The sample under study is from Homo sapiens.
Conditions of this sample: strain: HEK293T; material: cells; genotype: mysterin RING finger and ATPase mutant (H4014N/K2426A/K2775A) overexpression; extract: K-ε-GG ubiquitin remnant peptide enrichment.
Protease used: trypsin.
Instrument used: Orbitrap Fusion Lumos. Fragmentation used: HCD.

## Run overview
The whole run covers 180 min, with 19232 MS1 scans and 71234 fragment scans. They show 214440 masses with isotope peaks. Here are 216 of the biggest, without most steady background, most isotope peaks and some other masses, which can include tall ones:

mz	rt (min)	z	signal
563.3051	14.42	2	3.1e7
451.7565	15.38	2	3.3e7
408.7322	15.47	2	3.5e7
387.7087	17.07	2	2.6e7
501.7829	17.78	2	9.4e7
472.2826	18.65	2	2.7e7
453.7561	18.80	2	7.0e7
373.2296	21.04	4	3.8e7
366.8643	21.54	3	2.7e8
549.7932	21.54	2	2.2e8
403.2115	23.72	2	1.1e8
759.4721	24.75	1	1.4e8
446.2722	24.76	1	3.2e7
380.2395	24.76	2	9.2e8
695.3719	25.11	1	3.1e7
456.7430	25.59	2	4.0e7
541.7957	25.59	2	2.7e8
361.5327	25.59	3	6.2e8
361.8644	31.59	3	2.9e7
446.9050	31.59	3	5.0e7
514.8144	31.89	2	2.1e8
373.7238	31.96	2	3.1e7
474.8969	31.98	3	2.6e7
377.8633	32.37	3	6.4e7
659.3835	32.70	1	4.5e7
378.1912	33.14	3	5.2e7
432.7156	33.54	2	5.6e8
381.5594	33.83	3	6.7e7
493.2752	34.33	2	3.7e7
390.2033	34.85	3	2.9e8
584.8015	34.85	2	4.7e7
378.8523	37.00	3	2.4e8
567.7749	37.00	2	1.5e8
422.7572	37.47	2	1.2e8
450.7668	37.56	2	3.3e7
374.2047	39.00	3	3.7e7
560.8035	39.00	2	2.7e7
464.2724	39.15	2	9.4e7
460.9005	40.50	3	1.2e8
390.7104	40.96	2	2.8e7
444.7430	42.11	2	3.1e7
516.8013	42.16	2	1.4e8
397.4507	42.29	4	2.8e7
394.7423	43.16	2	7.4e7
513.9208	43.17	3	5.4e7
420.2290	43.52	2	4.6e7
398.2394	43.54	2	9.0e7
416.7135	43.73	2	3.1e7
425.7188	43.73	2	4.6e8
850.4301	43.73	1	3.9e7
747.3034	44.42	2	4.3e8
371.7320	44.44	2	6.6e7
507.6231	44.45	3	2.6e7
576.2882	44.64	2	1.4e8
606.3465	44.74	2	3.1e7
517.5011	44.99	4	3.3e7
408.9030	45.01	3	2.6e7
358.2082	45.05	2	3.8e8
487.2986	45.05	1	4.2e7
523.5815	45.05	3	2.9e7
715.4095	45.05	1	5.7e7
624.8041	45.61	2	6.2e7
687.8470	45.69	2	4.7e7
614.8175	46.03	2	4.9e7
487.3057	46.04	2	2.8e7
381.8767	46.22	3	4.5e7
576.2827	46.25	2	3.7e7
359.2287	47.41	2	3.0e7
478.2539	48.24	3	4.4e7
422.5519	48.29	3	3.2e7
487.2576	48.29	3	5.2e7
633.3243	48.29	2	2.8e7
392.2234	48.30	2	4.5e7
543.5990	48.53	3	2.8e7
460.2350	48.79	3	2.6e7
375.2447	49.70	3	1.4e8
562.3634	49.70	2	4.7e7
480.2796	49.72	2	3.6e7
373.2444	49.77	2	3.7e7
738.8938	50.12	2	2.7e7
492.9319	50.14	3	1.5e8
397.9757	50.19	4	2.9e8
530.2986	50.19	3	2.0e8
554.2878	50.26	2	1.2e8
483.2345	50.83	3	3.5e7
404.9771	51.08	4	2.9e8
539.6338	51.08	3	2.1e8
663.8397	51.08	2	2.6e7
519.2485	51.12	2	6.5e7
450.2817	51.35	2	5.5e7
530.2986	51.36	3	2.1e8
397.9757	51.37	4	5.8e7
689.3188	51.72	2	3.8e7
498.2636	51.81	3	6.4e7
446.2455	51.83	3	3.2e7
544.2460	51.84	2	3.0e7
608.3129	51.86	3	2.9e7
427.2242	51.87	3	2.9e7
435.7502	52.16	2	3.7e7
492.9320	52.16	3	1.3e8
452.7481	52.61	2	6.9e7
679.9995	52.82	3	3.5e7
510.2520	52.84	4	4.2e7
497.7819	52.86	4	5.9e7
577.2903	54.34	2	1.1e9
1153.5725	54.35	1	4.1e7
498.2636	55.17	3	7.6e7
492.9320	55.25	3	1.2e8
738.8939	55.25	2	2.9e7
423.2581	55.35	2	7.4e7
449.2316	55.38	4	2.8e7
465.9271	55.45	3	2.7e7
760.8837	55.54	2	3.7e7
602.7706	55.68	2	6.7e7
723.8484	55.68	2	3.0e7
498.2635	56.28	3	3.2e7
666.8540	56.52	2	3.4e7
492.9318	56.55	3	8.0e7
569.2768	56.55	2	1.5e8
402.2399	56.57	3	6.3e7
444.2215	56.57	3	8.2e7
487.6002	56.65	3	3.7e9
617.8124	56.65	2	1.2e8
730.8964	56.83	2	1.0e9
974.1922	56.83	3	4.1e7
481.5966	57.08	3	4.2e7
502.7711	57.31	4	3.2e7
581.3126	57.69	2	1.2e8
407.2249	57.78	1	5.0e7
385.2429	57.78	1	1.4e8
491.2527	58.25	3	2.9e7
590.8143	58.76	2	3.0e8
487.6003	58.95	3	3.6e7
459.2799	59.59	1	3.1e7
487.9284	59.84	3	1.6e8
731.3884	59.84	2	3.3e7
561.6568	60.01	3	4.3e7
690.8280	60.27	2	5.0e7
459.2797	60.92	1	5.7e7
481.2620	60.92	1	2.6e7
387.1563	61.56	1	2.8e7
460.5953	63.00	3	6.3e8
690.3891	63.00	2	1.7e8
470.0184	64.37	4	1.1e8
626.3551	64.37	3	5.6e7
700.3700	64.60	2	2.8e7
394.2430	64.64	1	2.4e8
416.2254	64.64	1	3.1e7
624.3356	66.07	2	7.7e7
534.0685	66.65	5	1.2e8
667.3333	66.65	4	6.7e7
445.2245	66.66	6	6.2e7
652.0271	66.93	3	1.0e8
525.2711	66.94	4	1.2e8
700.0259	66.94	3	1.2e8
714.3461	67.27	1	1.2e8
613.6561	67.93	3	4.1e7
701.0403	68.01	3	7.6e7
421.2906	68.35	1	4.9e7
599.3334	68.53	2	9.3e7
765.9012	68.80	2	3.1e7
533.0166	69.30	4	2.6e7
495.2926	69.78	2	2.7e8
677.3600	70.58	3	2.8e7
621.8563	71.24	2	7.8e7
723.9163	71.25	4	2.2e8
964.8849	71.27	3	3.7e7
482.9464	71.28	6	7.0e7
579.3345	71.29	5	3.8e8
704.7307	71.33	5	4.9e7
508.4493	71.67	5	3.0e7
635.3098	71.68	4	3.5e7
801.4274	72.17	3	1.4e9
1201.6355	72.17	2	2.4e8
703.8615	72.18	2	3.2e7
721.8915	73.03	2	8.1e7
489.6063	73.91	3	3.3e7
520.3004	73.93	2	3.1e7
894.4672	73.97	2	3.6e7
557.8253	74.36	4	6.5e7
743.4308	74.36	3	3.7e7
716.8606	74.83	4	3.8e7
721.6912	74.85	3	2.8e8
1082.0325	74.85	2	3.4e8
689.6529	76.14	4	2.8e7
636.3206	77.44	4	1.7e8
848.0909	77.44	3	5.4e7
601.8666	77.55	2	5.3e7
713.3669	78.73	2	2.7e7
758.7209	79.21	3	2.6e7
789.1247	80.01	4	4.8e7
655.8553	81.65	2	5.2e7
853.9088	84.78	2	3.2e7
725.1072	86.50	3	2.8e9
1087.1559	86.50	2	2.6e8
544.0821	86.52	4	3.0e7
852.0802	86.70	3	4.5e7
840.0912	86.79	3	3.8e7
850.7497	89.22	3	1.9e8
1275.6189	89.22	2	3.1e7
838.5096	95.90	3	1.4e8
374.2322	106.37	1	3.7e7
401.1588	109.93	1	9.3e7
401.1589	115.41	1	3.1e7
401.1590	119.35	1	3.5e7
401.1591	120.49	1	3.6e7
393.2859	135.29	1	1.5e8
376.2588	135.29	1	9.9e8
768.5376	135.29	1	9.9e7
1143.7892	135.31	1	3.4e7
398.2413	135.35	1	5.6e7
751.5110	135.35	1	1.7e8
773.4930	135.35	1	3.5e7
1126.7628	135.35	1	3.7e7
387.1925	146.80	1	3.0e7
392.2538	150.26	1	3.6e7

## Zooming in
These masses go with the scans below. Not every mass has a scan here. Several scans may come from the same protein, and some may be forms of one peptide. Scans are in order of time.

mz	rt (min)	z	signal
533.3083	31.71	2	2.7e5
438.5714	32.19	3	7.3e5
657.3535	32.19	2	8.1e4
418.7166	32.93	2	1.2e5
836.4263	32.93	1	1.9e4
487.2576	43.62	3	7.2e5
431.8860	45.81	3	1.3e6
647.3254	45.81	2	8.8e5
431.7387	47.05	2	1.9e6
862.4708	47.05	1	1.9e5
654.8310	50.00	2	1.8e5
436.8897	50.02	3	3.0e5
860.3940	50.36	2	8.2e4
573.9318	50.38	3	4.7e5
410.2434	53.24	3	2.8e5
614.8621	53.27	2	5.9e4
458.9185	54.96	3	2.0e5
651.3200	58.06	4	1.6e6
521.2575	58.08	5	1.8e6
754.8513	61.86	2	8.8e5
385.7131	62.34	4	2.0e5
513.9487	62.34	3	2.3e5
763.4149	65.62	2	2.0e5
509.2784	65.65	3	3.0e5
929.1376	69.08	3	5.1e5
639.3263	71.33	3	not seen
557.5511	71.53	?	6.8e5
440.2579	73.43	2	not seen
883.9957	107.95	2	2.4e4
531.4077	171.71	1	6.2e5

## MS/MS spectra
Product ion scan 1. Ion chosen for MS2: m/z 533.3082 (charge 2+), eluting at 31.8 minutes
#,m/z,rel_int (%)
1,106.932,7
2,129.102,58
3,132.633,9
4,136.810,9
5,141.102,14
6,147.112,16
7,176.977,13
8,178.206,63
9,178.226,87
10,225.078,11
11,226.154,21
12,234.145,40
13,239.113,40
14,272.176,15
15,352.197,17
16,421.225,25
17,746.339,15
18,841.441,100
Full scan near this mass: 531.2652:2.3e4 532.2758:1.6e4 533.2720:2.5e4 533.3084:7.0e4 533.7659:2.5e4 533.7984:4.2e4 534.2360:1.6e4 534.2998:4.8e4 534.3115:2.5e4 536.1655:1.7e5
Fragment annotation: no ion series assigned
Best match: no reliable match

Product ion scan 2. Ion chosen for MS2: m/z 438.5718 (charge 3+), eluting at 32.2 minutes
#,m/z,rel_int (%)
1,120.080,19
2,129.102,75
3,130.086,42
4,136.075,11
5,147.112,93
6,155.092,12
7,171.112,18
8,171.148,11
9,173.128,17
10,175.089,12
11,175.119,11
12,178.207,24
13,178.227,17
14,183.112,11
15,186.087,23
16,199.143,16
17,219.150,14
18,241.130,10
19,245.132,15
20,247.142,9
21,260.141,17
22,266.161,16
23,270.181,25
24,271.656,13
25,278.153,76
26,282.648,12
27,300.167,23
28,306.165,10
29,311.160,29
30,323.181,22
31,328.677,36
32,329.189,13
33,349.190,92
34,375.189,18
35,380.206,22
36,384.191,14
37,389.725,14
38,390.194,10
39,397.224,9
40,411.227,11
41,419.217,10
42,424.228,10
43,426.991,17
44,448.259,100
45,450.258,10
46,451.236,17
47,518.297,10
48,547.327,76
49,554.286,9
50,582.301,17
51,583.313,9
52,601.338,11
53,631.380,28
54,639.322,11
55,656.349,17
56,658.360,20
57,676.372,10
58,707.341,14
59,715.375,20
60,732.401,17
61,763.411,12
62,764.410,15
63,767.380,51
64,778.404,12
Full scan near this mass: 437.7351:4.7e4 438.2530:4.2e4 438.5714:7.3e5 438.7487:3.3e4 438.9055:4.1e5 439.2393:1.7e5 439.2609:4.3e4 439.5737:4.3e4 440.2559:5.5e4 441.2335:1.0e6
Fragment annotation: 129.10 (y1-H2O); 130.09 (y1-NH3); 147.11 (y1); 171.11 (int. VA); 171.15 (int. VV-CO); 186.09 (int. GQ); 199.14 (int. VV); 241.13 (b3^2+); 260.14 (y2-H2O); 270.18 (int. VVA); 278.15 (y2); 282.65 (b4-H2O^2+); 311.16 (b5-H2O^2+); 349.19 (y3); 375.19 (b6-H2O^2+); 380.21 (b2); 384.19 (b6^2+); 448.26 (y4); 547.33 (y5); 582.30 (b4); 639.32 (b5); 658.36 (y6-NH3); 715.38 (y7-NH3); 732.40 (y7); 767.38 (b6)
Best match: HK(gg)TTGQVVAMK
Match confidence: 99%
Source protein: Cyclin-dependent kinase 1 (CDK1, P06493)

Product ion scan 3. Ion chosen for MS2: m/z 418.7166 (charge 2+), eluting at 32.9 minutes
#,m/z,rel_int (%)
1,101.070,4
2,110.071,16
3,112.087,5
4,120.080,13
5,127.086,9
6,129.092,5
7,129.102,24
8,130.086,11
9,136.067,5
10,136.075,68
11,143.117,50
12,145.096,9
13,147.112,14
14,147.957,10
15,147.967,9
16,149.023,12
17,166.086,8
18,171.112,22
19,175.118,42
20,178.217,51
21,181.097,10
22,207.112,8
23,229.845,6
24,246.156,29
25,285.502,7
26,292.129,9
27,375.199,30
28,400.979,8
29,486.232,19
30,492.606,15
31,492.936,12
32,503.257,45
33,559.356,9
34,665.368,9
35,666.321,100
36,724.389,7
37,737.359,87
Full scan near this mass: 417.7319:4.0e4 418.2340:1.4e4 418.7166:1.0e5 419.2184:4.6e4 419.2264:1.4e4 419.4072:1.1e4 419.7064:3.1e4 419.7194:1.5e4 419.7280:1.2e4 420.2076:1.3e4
Fragment annotation: 101.07 (imm(Q)); 112.09 (imm(R-NH3)); 136.08 (imm(Y)); 143.12 (a2); 171.11 (b2); 175.12 (y1); 246.16 (y2); 292.13 (int. YQ); 375.20 (y3); 486.23 (y4-NH3); 503.26 (y4); 666.32 (y5); 737.36 (y6)
Best match: VAYQEAR
Match confidence: 99%
Source protein: Nuclear pore membrane glycoprotein 210 (NUP210, Q8TEM1)

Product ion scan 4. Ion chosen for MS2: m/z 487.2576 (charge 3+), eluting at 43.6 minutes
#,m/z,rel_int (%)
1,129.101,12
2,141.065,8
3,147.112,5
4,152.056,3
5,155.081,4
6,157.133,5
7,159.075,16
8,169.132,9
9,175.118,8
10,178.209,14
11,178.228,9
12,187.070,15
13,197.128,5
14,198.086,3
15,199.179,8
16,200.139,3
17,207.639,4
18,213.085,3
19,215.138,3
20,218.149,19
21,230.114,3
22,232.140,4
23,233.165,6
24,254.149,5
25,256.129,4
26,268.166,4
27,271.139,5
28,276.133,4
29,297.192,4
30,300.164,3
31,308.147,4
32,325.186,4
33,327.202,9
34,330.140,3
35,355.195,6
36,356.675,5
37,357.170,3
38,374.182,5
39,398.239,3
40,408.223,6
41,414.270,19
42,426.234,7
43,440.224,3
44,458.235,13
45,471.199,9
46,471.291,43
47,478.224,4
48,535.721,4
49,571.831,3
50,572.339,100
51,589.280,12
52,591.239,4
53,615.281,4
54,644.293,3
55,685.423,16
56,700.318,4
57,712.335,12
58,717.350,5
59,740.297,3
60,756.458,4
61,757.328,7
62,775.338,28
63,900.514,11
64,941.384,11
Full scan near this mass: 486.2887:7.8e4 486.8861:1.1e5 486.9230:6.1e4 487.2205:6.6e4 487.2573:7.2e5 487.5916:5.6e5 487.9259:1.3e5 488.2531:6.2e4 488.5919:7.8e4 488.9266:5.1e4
Fragment annotation: 129.10 (y1-H2O); 147.11 (y1); 155.08 (int. GP); 159.08 (a2); 169.13 (int. PV-CO); 187.07 (b2); 197.13 (int. PV); 200.14 (y2-H2O); 207.64 (y4^2+); 215.14 (int. IT); 218.15 (y2); 254.15 (int. GPV); 256.13 (int. TGP); 268.17 (int. PVA); 300.16 (int. K(gg)G); 325.19 (int. GPVA); 355.20 (int. TGPV); 374.18 (int. MK(gg)); 414.27 (y4); 458.24 (int. K(gg)GSA); 471.29 (y5); 571.83 (y11^2+); 572.34 (y6); 685.42 (y7); 756.46 (y8); 757.33 (b7-H2O); 775.34 (b7); 900.51 (y10)
Best match: GEMK(gg)GSAITGPVAK
Match confidence: 99%
Source protein: Large ribosomal subunit protein uL14 (RPL23, P62829)

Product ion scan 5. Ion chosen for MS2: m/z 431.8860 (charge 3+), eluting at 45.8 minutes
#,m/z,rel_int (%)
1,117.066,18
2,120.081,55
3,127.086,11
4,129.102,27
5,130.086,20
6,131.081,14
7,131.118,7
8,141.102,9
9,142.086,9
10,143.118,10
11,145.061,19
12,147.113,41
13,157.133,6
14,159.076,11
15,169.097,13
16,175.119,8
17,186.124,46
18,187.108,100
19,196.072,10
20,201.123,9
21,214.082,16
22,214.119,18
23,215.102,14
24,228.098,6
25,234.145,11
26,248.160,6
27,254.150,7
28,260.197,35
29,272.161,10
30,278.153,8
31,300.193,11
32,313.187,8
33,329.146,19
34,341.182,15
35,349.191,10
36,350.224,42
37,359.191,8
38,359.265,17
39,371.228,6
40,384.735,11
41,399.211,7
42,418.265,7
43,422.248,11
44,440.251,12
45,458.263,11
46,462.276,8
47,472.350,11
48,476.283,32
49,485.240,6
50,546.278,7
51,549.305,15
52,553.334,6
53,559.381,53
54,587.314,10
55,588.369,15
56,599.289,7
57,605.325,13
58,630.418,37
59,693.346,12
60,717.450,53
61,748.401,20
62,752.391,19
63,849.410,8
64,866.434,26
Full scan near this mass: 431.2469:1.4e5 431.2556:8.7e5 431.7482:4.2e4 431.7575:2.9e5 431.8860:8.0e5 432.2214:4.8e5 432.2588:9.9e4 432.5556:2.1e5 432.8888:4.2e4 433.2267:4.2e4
Fragment annotation: 120.08 (imm(F)); 129.10 (y1-H2O); 130.09 (y1-NH3); 147.11 (y1); 187.11 (a2); 215.10 (b2); 234.15 (y2); 313.19 (int. VNV); 329.15 (b3); 476.28 (y3); 587.31 (y4-H2O); 605.33 (y4); 752.39 (y5); 849.41 (y6-NH3); 866.43 (y6)
Best match: DVNVNFEK(gg)SK
Match confidence: 99%
Source protein: Prostaglandin E synthase 3 (PTGES3, Q15185)

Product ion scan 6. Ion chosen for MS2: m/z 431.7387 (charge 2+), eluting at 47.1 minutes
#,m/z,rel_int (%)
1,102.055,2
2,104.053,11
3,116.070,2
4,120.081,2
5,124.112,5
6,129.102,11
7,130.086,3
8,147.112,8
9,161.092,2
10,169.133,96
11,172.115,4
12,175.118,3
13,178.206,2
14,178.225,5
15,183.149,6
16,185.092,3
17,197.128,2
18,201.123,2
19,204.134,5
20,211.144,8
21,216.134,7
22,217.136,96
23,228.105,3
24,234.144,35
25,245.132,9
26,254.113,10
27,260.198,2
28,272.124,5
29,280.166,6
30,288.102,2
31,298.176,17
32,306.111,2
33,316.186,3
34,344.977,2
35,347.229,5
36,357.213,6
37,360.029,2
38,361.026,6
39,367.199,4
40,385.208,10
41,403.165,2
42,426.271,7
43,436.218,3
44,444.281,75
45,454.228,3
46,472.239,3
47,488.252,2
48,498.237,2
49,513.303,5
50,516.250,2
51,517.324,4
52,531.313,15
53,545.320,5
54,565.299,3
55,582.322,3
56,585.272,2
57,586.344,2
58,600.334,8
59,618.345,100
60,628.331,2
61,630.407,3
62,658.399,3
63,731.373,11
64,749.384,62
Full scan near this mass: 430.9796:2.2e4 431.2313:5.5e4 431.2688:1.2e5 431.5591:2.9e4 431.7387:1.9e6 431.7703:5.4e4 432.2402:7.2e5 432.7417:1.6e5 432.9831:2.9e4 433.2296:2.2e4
Fragment annotation: 104.05 (imm(M)); 129.10 (y1-H2O); 130.09 (y1-NH3); 147.11 (y1); 183.15 (int. PL-CO); 185.09 (int. SP); 201.12 (int. LS); 211.14 (int. PL); 216.13 (y2-H2O); 217.14 (a2); 234.14 (y2); 245.13 (b2); 254.11 (int. SSP-H2O); 272.12 (int. SSP); 280.17 (int. SPL-H2O); 288.10 (int. MSS-H2O); 298.18 (int. SPL); 306.11 (int. MSS); 347.23 (y3); 385.21 (int. SSPL); 403.17 (int. MSSP); 426.27 (y4-H2O); 444.28 (y4); 488.25 (a5); 498.24 (b5-H2O); 513.30 (y5-H2O); 516.25 (b5); 531.31 (y5); 600.33 (y6-H2O); 618.35 (y6); 731.37 (y7-H2O); 749.38 (y7)
Best match: IMSSPLSK
Match confidence: 99%
Source protein: Large ribosomal subunit protein uL24 (RPL26, P61254) (or a close relative)

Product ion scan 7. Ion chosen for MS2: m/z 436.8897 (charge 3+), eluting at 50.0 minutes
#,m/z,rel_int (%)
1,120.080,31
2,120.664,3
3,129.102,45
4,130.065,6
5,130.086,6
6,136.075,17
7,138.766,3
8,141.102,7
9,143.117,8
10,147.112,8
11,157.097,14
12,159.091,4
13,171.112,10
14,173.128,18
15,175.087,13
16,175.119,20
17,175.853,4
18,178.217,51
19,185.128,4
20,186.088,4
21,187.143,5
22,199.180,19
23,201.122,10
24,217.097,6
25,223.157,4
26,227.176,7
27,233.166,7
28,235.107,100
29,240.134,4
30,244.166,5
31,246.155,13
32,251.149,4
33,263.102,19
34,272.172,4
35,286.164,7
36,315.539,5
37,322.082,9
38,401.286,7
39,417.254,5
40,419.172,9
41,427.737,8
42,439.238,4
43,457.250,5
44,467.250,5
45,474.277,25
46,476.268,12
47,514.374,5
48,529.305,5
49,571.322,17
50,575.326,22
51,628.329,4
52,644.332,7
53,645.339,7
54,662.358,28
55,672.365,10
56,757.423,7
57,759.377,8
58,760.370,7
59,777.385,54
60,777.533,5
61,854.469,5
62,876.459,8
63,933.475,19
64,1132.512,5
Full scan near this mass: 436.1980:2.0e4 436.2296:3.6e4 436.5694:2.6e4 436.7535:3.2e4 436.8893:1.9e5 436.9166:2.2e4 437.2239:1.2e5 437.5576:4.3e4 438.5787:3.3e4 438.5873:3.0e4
Fragment annotation: 120.08 (imm(F)); 129.10 (int. GV-CO); 143.12 (int. IG-CO); 157.10 (int. GV); 171.11 (int. IG); 175.12 (y1); 235.11 (a2); 263.10 (b2); 417.25 (y2); 457.25 (y3-NH3); 474.28 (y3); 575.33 (y4); 662.36 (y5); 759.38 (y6-H2O); 777.39 (y6); 876.46 (y7); 933.48 (y8)
Best match: DFIGVDSTGK(gg)R
Match confidence: 99%
Source protein: Translation initiation factor eIF2B subunit gamma (EIF2B3, Q9NR50)

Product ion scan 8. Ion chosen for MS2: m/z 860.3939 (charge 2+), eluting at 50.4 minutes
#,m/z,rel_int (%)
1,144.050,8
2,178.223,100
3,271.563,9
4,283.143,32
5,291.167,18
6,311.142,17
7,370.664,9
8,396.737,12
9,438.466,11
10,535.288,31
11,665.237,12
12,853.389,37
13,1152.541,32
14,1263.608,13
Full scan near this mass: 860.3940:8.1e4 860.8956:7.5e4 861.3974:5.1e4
Fragment annotation: 283.14 (a2); 291.17 (y3); 311.14 (b2); 535.29 (y5); 853.39 (y8); 1152.54 (y10)
Best match: YFEQGK(gg)GTC(cam)PFGSK
Match confidence: 90%
Source protein: E3 ubiquitin-protein ligase makorin-2 (MKRN2, Q9H000)

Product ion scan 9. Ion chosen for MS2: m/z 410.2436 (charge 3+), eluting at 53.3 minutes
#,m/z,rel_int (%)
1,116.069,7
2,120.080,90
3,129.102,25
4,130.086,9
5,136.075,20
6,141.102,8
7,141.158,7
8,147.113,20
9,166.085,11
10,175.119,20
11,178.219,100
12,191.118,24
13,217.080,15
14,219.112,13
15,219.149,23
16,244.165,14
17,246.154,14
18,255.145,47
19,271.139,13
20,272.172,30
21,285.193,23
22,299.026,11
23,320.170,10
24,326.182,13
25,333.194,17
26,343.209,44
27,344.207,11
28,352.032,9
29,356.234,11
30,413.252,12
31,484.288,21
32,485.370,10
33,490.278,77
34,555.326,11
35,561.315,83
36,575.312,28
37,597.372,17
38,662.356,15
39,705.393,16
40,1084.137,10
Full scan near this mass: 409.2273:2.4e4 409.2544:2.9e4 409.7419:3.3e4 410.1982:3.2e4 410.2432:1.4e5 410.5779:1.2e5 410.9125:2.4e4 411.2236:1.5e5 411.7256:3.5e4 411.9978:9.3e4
Fragment annotation: 120.08 (imm(F)); 175.12 (y1); 191.12 (int. AF-CO); 219.11 (int. AF); 255.15 (y2-NH3); 272.17 (y2); 326.18 (y3-NH3); 343.21 (y3); 484.29 (b3); 490.28 (y4); 555.33 (int. K(gg)QLA); 561.32 (y5); 597.37 (b4)
Best match: IK(gg)QLAAFAPR
Match confidence: 99%
Source protein: Transmembrane protein 201 (TMEM201, Q5SNT2)

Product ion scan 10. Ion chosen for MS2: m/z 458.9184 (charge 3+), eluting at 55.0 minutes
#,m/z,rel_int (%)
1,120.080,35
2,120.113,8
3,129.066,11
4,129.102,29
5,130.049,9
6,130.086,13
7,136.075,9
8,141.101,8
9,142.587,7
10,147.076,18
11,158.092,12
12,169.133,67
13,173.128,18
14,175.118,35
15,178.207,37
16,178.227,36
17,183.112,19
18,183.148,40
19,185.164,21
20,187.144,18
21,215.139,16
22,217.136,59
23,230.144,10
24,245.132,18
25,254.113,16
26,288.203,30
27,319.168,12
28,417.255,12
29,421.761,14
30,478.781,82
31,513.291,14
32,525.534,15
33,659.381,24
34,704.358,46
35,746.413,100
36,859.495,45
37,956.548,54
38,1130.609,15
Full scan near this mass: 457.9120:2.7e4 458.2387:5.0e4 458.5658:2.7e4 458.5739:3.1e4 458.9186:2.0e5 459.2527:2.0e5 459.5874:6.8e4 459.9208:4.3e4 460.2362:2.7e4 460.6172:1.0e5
Against scan 6, the neutral mass is about 512.27 Da heavier. The peaks in common include that scan's b2. Moved by the same mass: scan 6's y1 to 659.38 (y4 here), y2 to 746.41 (y5 here), y3 to 859.50 (y6 here), y4 to 956.55 (y7 here), y6 to 1130.61 (y9 here).
Fragment annotation: 158.09 (y1-NH3); 175.12 (y1); 217.14 (a2); 245.13 (b2); 288.20 (y2); 478.78 (y7^2+); 513.29 (y8-H2O^2+); 659.38 (y4); 746.41 (y5); 859.50 (y6); 956.55 (y7); 1130.61 (y9)
Best match: IMSSPLSK(gg)ELR
Match confidence: 99%
Source protein: Large ribosomal subunit protein uL24 (RPL26, P61254) (or a close relative)

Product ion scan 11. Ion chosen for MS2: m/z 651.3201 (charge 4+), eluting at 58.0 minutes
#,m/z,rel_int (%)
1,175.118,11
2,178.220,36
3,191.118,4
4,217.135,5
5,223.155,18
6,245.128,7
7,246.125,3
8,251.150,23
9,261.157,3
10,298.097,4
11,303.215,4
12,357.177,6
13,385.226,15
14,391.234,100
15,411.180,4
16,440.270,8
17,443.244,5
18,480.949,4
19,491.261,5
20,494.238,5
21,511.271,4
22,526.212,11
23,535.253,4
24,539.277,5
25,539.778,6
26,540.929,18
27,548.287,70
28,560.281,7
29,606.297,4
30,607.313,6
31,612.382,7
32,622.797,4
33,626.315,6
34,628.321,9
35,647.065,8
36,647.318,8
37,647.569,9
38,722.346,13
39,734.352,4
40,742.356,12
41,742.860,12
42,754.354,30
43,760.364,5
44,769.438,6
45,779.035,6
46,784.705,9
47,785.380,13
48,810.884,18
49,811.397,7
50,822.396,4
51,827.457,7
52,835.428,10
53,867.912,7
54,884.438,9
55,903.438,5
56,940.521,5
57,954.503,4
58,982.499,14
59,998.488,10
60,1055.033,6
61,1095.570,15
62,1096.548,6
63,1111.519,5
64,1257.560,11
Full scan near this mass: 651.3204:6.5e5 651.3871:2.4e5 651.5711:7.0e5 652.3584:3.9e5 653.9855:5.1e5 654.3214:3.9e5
Fragment annotation: 175.12 (y1); 223.16 (a2); 251.15 (b2); 298.10 (int. HC(cam)); 303.22 (y2); 357.18 (int. LNE); 385.23 (y5^2+); 411.18 (int. HC(cam)I); 440.27 (y3); 494.24 (b4); 526.21 (int. HC(cam)ID); 539.28 (y8-H2O^2+); 539.78 (y8-NH3^2+); 540.93 (y12^3+); 548.29 (y8^2+); 560.28 (b9^2+); 607.31 (b5); 647.07 (precursor-NH3^4+); 647.32 (precursor-NH3^4+ isotope); 647.57 (precursor-NH3^4+ 2nd isotope); 722.35 (b6); 742.36 (y11^2+); 742.86 (y11^2+ isotope); 754.35 (b12^2+); 769.44 (y5); 784.71 (y18^3+); 810.88 (y12^2+); 822.40 (y19^3+); 835.43 (b7); 884.44 (y13^2+); 954.50 (a8); 982.50 (b8); 998.49 (y15^2+); 1055.03 (y16^2+); 1095.57 (y8)
Best match: HLNEIDLFHC(cam)IDPNDSK(gg)HKR
Match confidence: 98%
Source protein: Prostaglandin E synthase 3 (PTGES3, Q15185)

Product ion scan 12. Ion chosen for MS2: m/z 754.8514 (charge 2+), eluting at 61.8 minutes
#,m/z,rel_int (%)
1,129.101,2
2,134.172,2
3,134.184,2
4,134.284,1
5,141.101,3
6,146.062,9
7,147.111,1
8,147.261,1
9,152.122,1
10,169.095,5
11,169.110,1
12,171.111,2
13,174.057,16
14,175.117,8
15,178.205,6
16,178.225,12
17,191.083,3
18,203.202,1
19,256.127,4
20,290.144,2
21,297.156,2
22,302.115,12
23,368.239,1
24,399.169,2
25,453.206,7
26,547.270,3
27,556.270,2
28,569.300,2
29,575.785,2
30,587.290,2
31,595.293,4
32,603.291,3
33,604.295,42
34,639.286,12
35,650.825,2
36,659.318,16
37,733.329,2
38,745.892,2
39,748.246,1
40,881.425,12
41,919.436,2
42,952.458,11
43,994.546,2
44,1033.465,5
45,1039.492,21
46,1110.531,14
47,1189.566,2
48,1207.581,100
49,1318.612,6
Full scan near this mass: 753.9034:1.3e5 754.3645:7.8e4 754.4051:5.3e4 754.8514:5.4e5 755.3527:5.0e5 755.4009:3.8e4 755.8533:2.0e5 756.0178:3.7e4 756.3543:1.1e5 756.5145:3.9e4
Fragment annotation: 141.10 (int. PA-CO); 146.06 (a1); 169.10 (int. PA); 174.06 (b1); 175.12 (y1); 256.13 (int. PAS); 290.14 (y2); 297.16 (int. QPA); 302.12 (b2); 399.17 (b3); 453.21 (y3); 569.30 (int. PASAK(gg)); 587.29 (int. SAK(gg)W); 595.29 (y9-H2O^2+); 604.30 (y9^2+); 639.29 (y4); 659.32 (y10-H2O^2+); 881.43 (y5); 952.46 (y6); 1039.49 (y7); 1110.53 (y8); 1189.57 (y9-H2O); 1207.58 (y9); 1318.61 (y10-NH3)
Best match: (ac)-MQPASAK(gg)WYDR
Match confidence: 99%
Source protein: Prostaglandin E synthase 3 (PTGES3, Q15185)

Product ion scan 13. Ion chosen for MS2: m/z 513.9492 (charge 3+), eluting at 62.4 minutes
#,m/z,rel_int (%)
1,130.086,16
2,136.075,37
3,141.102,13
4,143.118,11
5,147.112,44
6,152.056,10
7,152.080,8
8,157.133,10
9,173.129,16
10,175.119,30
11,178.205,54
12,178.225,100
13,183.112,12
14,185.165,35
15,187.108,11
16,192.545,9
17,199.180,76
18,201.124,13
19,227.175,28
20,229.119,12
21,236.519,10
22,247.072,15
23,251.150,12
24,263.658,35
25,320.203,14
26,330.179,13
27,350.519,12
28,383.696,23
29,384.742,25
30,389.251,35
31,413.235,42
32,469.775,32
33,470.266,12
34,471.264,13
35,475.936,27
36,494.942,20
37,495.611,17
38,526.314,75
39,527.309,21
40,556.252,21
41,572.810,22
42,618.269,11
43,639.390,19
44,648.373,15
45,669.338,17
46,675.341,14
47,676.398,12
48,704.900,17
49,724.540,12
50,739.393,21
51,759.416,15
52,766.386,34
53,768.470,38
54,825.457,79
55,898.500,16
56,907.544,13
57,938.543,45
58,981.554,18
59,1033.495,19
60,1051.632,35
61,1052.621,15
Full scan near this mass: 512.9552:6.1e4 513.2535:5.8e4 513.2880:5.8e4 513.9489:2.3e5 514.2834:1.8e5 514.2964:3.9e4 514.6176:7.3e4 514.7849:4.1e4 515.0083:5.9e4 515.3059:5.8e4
Fragment annotation: 175.12 (y1); 247.07 (b2); 263.66 (y4^2+); 320.20 (y5^2+); 389.25 (y3); 413.24 (y7^2+); 469.78 (y8^2+); 470.27 (y11^3+); 526.31 (y4); 639.39 (y5); 704.90 (y11^2+); 825.46 (y7); 938.54 (y8); 1051.63 (y9)
Best match: MDK(gg)LLGELHTLR
Match confidence: 99%
Source protein: Pericentriolar material 1 protein (PCM1, Q15154)

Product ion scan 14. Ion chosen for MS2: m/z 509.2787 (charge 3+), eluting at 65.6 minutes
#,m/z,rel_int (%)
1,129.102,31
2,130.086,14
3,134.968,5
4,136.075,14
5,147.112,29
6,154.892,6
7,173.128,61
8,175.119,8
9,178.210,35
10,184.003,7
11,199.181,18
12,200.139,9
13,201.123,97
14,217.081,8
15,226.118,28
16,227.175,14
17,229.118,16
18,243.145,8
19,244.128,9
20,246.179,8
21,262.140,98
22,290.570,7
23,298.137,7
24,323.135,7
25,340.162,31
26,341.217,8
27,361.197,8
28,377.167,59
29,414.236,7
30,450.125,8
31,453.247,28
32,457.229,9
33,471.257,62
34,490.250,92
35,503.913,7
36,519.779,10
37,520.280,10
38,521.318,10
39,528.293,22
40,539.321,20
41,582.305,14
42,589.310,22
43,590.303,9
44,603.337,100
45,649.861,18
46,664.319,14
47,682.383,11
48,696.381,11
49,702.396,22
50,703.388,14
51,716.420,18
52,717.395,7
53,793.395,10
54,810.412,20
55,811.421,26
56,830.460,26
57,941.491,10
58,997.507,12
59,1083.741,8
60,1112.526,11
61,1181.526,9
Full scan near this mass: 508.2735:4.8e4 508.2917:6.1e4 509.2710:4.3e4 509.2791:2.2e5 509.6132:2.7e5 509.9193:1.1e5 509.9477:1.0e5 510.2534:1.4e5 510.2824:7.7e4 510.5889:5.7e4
Fragment annotation: 129.10 (y1-H2O); 130.09 (y1-NH3); 147.11 (y1); 199.18 (int. LL-CO); 201.12 (a2); 226.12 (int. PQ); 227.18 (int. LL); 229.12 (b2); 244.13 (y2-H2O); 262.14 (y2); 340.16 (int. PQN); 341.22 (int. NLL); 377.17 (y3); 453.25 (b3-H2O); 457.23 (int. LIDD); 471.26 (b3); 490.25 (y4); 519.78 (y9-NH3^2+); 520.28 (y9-NH3^2+ isotope); 528.29 (y9^2+); 603.34 (y5); 716.42 (y6); 793.40 (b6-NH3); 810.41 (b6); 830.46 (y7); 941.49 (y8-NH3)
Best match: DLK(gg)PQNLLIDDK
Match confidence: 99%
Source protein: Cyclin-dependent kinase 1 (CDK1, P06493)

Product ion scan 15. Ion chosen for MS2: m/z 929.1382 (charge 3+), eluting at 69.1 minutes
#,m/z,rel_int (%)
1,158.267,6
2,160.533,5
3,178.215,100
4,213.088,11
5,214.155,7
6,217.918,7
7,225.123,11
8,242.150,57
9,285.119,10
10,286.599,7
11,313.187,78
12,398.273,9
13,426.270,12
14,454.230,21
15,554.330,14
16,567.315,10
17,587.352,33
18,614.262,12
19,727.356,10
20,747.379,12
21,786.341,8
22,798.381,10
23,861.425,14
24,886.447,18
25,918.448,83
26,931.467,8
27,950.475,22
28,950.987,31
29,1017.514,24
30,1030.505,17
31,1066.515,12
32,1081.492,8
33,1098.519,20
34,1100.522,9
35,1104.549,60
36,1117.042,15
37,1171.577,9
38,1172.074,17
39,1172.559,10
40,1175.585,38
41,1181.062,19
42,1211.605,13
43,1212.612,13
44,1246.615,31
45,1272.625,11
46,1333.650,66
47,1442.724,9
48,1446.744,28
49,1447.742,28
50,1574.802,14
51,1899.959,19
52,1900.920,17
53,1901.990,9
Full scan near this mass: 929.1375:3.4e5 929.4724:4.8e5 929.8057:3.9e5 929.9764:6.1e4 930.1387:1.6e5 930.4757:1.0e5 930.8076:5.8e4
Fragment annotation: 213.09 (int. PD); 214.16 (a2); 225.12 (b2-NH3); 242.15 (b2); 313.19 (b3); 426.27 (b4); 454.23 (int. PDLQ); 554.33 (b5); 567.32 (int. PDLQL); 587.35 (y4); 747.38 (y5); 861.43 (y6); 886.45 (b8); 918.45 (y7); 950.48 (y17^2+); 1017.51 (y8); 1030.51 (y18^2+); 1081.49 (b10-NH3); 1098.52 (b10); 1104.55 (y9); 1171.58 (y21-H2O^2+); 1172.07 (y21-H2O^2+ isotope); 1175.59 (y10); 1211.61 (b11); 1212.61 (b11 isotope); 1246.62 (y11); 1272.63 (y23^2+); 1333.65 (y12); 1446.74 (y13); 1447.74 (y13 isotope); 1574.80 (y14); 1899.96 (y17)
Best match: IQALQTAC(cam)PDLQLSAASVGNC(cam)PTK(gg)K
Match confidence: 99%
Source protein: Pericentriolar material 1 protein (PCM1, Q15154)

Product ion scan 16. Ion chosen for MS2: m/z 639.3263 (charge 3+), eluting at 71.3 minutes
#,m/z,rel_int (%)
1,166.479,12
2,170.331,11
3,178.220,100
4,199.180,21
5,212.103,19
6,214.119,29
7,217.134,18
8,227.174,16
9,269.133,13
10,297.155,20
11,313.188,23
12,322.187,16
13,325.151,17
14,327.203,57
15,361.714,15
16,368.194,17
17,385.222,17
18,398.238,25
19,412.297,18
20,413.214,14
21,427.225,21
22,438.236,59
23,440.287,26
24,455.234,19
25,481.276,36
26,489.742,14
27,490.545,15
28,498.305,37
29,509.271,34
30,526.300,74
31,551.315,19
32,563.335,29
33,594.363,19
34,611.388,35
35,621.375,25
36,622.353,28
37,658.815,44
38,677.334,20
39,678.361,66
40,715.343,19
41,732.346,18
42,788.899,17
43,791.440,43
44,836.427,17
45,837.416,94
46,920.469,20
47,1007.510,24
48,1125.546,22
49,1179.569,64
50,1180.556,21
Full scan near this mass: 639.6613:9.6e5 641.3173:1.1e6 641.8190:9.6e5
Fragment annotation: 322.19 (y2); 455.23 (b7^2+); 489.74 (b8-H2O^2+); 563.34 (y4); 658.82 (y11^2+); 677.33 (b11^2+); 678.36 (y5); 732.35 (y12^2+); 788.90 (y13^2+); 791.44 (y6); 837.42 (y14^2+); 920.47 (y7); 1007.51 (y8); 1125.55 (b9); 1179.57 (y10)
Best match: K(gg)PLFHGDSEIDQLFR
Match confidence: 99%
Source protein: Cyclin-dependent kinase 1 (CDK1, P06493)

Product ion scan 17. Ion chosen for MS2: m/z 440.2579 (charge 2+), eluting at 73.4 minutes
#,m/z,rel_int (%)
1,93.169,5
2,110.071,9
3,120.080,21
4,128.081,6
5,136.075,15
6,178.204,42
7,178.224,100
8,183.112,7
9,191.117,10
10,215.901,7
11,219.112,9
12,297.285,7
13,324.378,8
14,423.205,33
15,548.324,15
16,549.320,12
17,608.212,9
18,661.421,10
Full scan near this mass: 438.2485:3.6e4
Fragment annotation: 120.08 (imm(F)); 136.08 (imm(Y)); 191.12 (a2); 219.11 (b2); 548.32 (y4)
Best match: FALPYIR
Match confidence: 50%
Could also be: none of these [50%]
Source protein: Uroporphyrinogen decarboxylase (UROD, P06132), if the peptide is right

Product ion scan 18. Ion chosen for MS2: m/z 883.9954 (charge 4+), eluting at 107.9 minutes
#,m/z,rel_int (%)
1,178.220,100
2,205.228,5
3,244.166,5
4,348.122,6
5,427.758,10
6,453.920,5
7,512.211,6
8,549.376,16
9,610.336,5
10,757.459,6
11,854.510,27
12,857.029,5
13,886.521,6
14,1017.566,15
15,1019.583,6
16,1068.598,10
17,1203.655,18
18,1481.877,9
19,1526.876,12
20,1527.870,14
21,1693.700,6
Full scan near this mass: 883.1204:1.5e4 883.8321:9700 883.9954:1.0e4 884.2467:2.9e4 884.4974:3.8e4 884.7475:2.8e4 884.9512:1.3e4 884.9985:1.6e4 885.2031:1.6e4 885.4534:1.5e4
Fragment annotation: 348.12 (b3); 427.76 (y7^2+); 549.38 (int. PKPLL); 757.46 (y6); 854.51 (y7); 1017.57 (y8); 1068.60 (y17^2+); 1203.66 (y9); 1526.88 (y12); 1527.87 (y26-H2O^2+)
Best match: MTDLTSSIPKPLLPVGNK(gg)PLIWYPLNLLER
Match confidence: 50%
Could also be: MTDLTSSIPK(gg)PLLPVGNKPLIWYPLNLLER [5%]; none of these [45%]
The fragments leave the site open.
Source protein: Translation initiation factor eIF2B subunit gamma (EIF2B3, Q9NR50), if the peptide is right

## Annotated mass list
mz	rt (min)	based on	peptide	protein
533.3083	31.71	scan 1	unknown	-
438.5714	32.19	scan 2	HK(gg)TTGQVVAMK	CDK1
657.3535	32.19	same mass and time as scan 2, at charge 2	HK(gg)TTGQVVAMK	CDK1
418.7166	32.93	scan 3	VAYQEAR	NUP210
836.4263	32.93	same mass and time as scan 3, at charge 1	VAYQEAR	NUP210
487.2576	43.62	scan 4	GEMK(gg)GSAITGPVAK	RPL23
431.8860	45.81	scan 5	DVNVNFEK(gg)SK	PTGES3
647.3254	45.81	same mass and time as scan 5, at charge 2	DVNVNFEK(gg)SK	PTGES3
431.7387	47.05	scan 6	IMSSPLSK	RPL26 (or a close relative)
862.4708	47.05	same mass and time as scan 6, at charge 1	IMSSPLSK	RPL26 (or a close relative)
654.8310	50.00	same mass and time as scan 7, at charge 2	DFIGVDSTGK(gg)R	EIF2B3
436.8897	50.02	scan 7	DFIGVDSTGK(gg)R	EIF2B3
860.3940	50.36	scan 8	YFEQGK(gg)GTC(cam)PFGSK	MKRN2
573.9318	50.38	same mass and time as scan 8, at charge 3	YFEQGK(gg)GTC(cam)PFGSK	MKRN2
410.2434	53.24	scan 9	IK(gg)QLAAFAPR	TMEM201
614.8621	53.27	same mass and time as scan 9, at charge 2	IK(gg)QLAAFAPR	TMEM201
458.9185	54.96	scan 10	IMSSPLSK(gg)ELR	RPL26 (or a close relative)
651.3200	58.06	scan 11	HLNEIDLFHC(cam)IDPNDSK(gg)HKR	PTGES3
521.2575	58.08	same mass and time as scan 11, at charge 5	HLNEIDLFHC(cam)IDPNDSK(gg)HKR	PTGES3
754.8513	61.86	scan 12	(ac)-MQPASAK(gg)WYDR	PTGES3
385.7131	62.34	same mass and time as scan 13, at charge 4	MDK(gg)LLGELHTLR	PCM1
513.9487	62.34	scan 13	MDK(gg)LLGELHTLR	PCM1
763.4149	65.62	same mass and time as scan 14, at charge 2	DLK(gg)PQNLLIDDK	CDK1
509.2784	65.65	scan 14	DLK(gg)PQNLLIDDK	CDK1
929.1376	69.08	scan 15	IQALQTAC(cam)PDLQLSAASVGNC(cam)PTK(gg)K	PCM1
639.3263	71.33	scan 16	K(gg)PLFHGDSEIDQLFR	CDK1
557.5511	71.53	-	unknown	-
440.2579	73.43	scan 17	FALPYIR (uncertain)	UROD, if the peptide is right
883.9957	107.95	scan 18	MTDLTSSIPKPLLPVGNK(gg)PLIWYPLNLLER (uncertain)	EIF2B3, if the peptide is right
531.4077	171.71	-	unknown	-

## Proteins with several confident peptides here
- Scans 2, 14 and 16: 3 peptides of Cyclin-dependent kinase 1 (CDK1, P06493). These scans cover residues 23-33, 128-139 and 201-215 of its 297 residues.
- Scans 5, 11 and 12: 3 peptides of Prostaglandin E synthase 3 (PTGES3, Q15185). These scans cover residues 1-11, 26-35 and 49-68 of its 160 residues.
- Scans 6 and 10: 2 peptides of Large ribosomal subunit protein uL24 (RPL26, P61254). These scans cover residues 29-39 of its 145 residues. Each could also come from a close relative.
- Scans 13 and 15: 2 peptides of Pericentriolar material 1 protein (PCM1, Q15154). These scans cover residues 410-421 and 763-787 of its 2024 residues.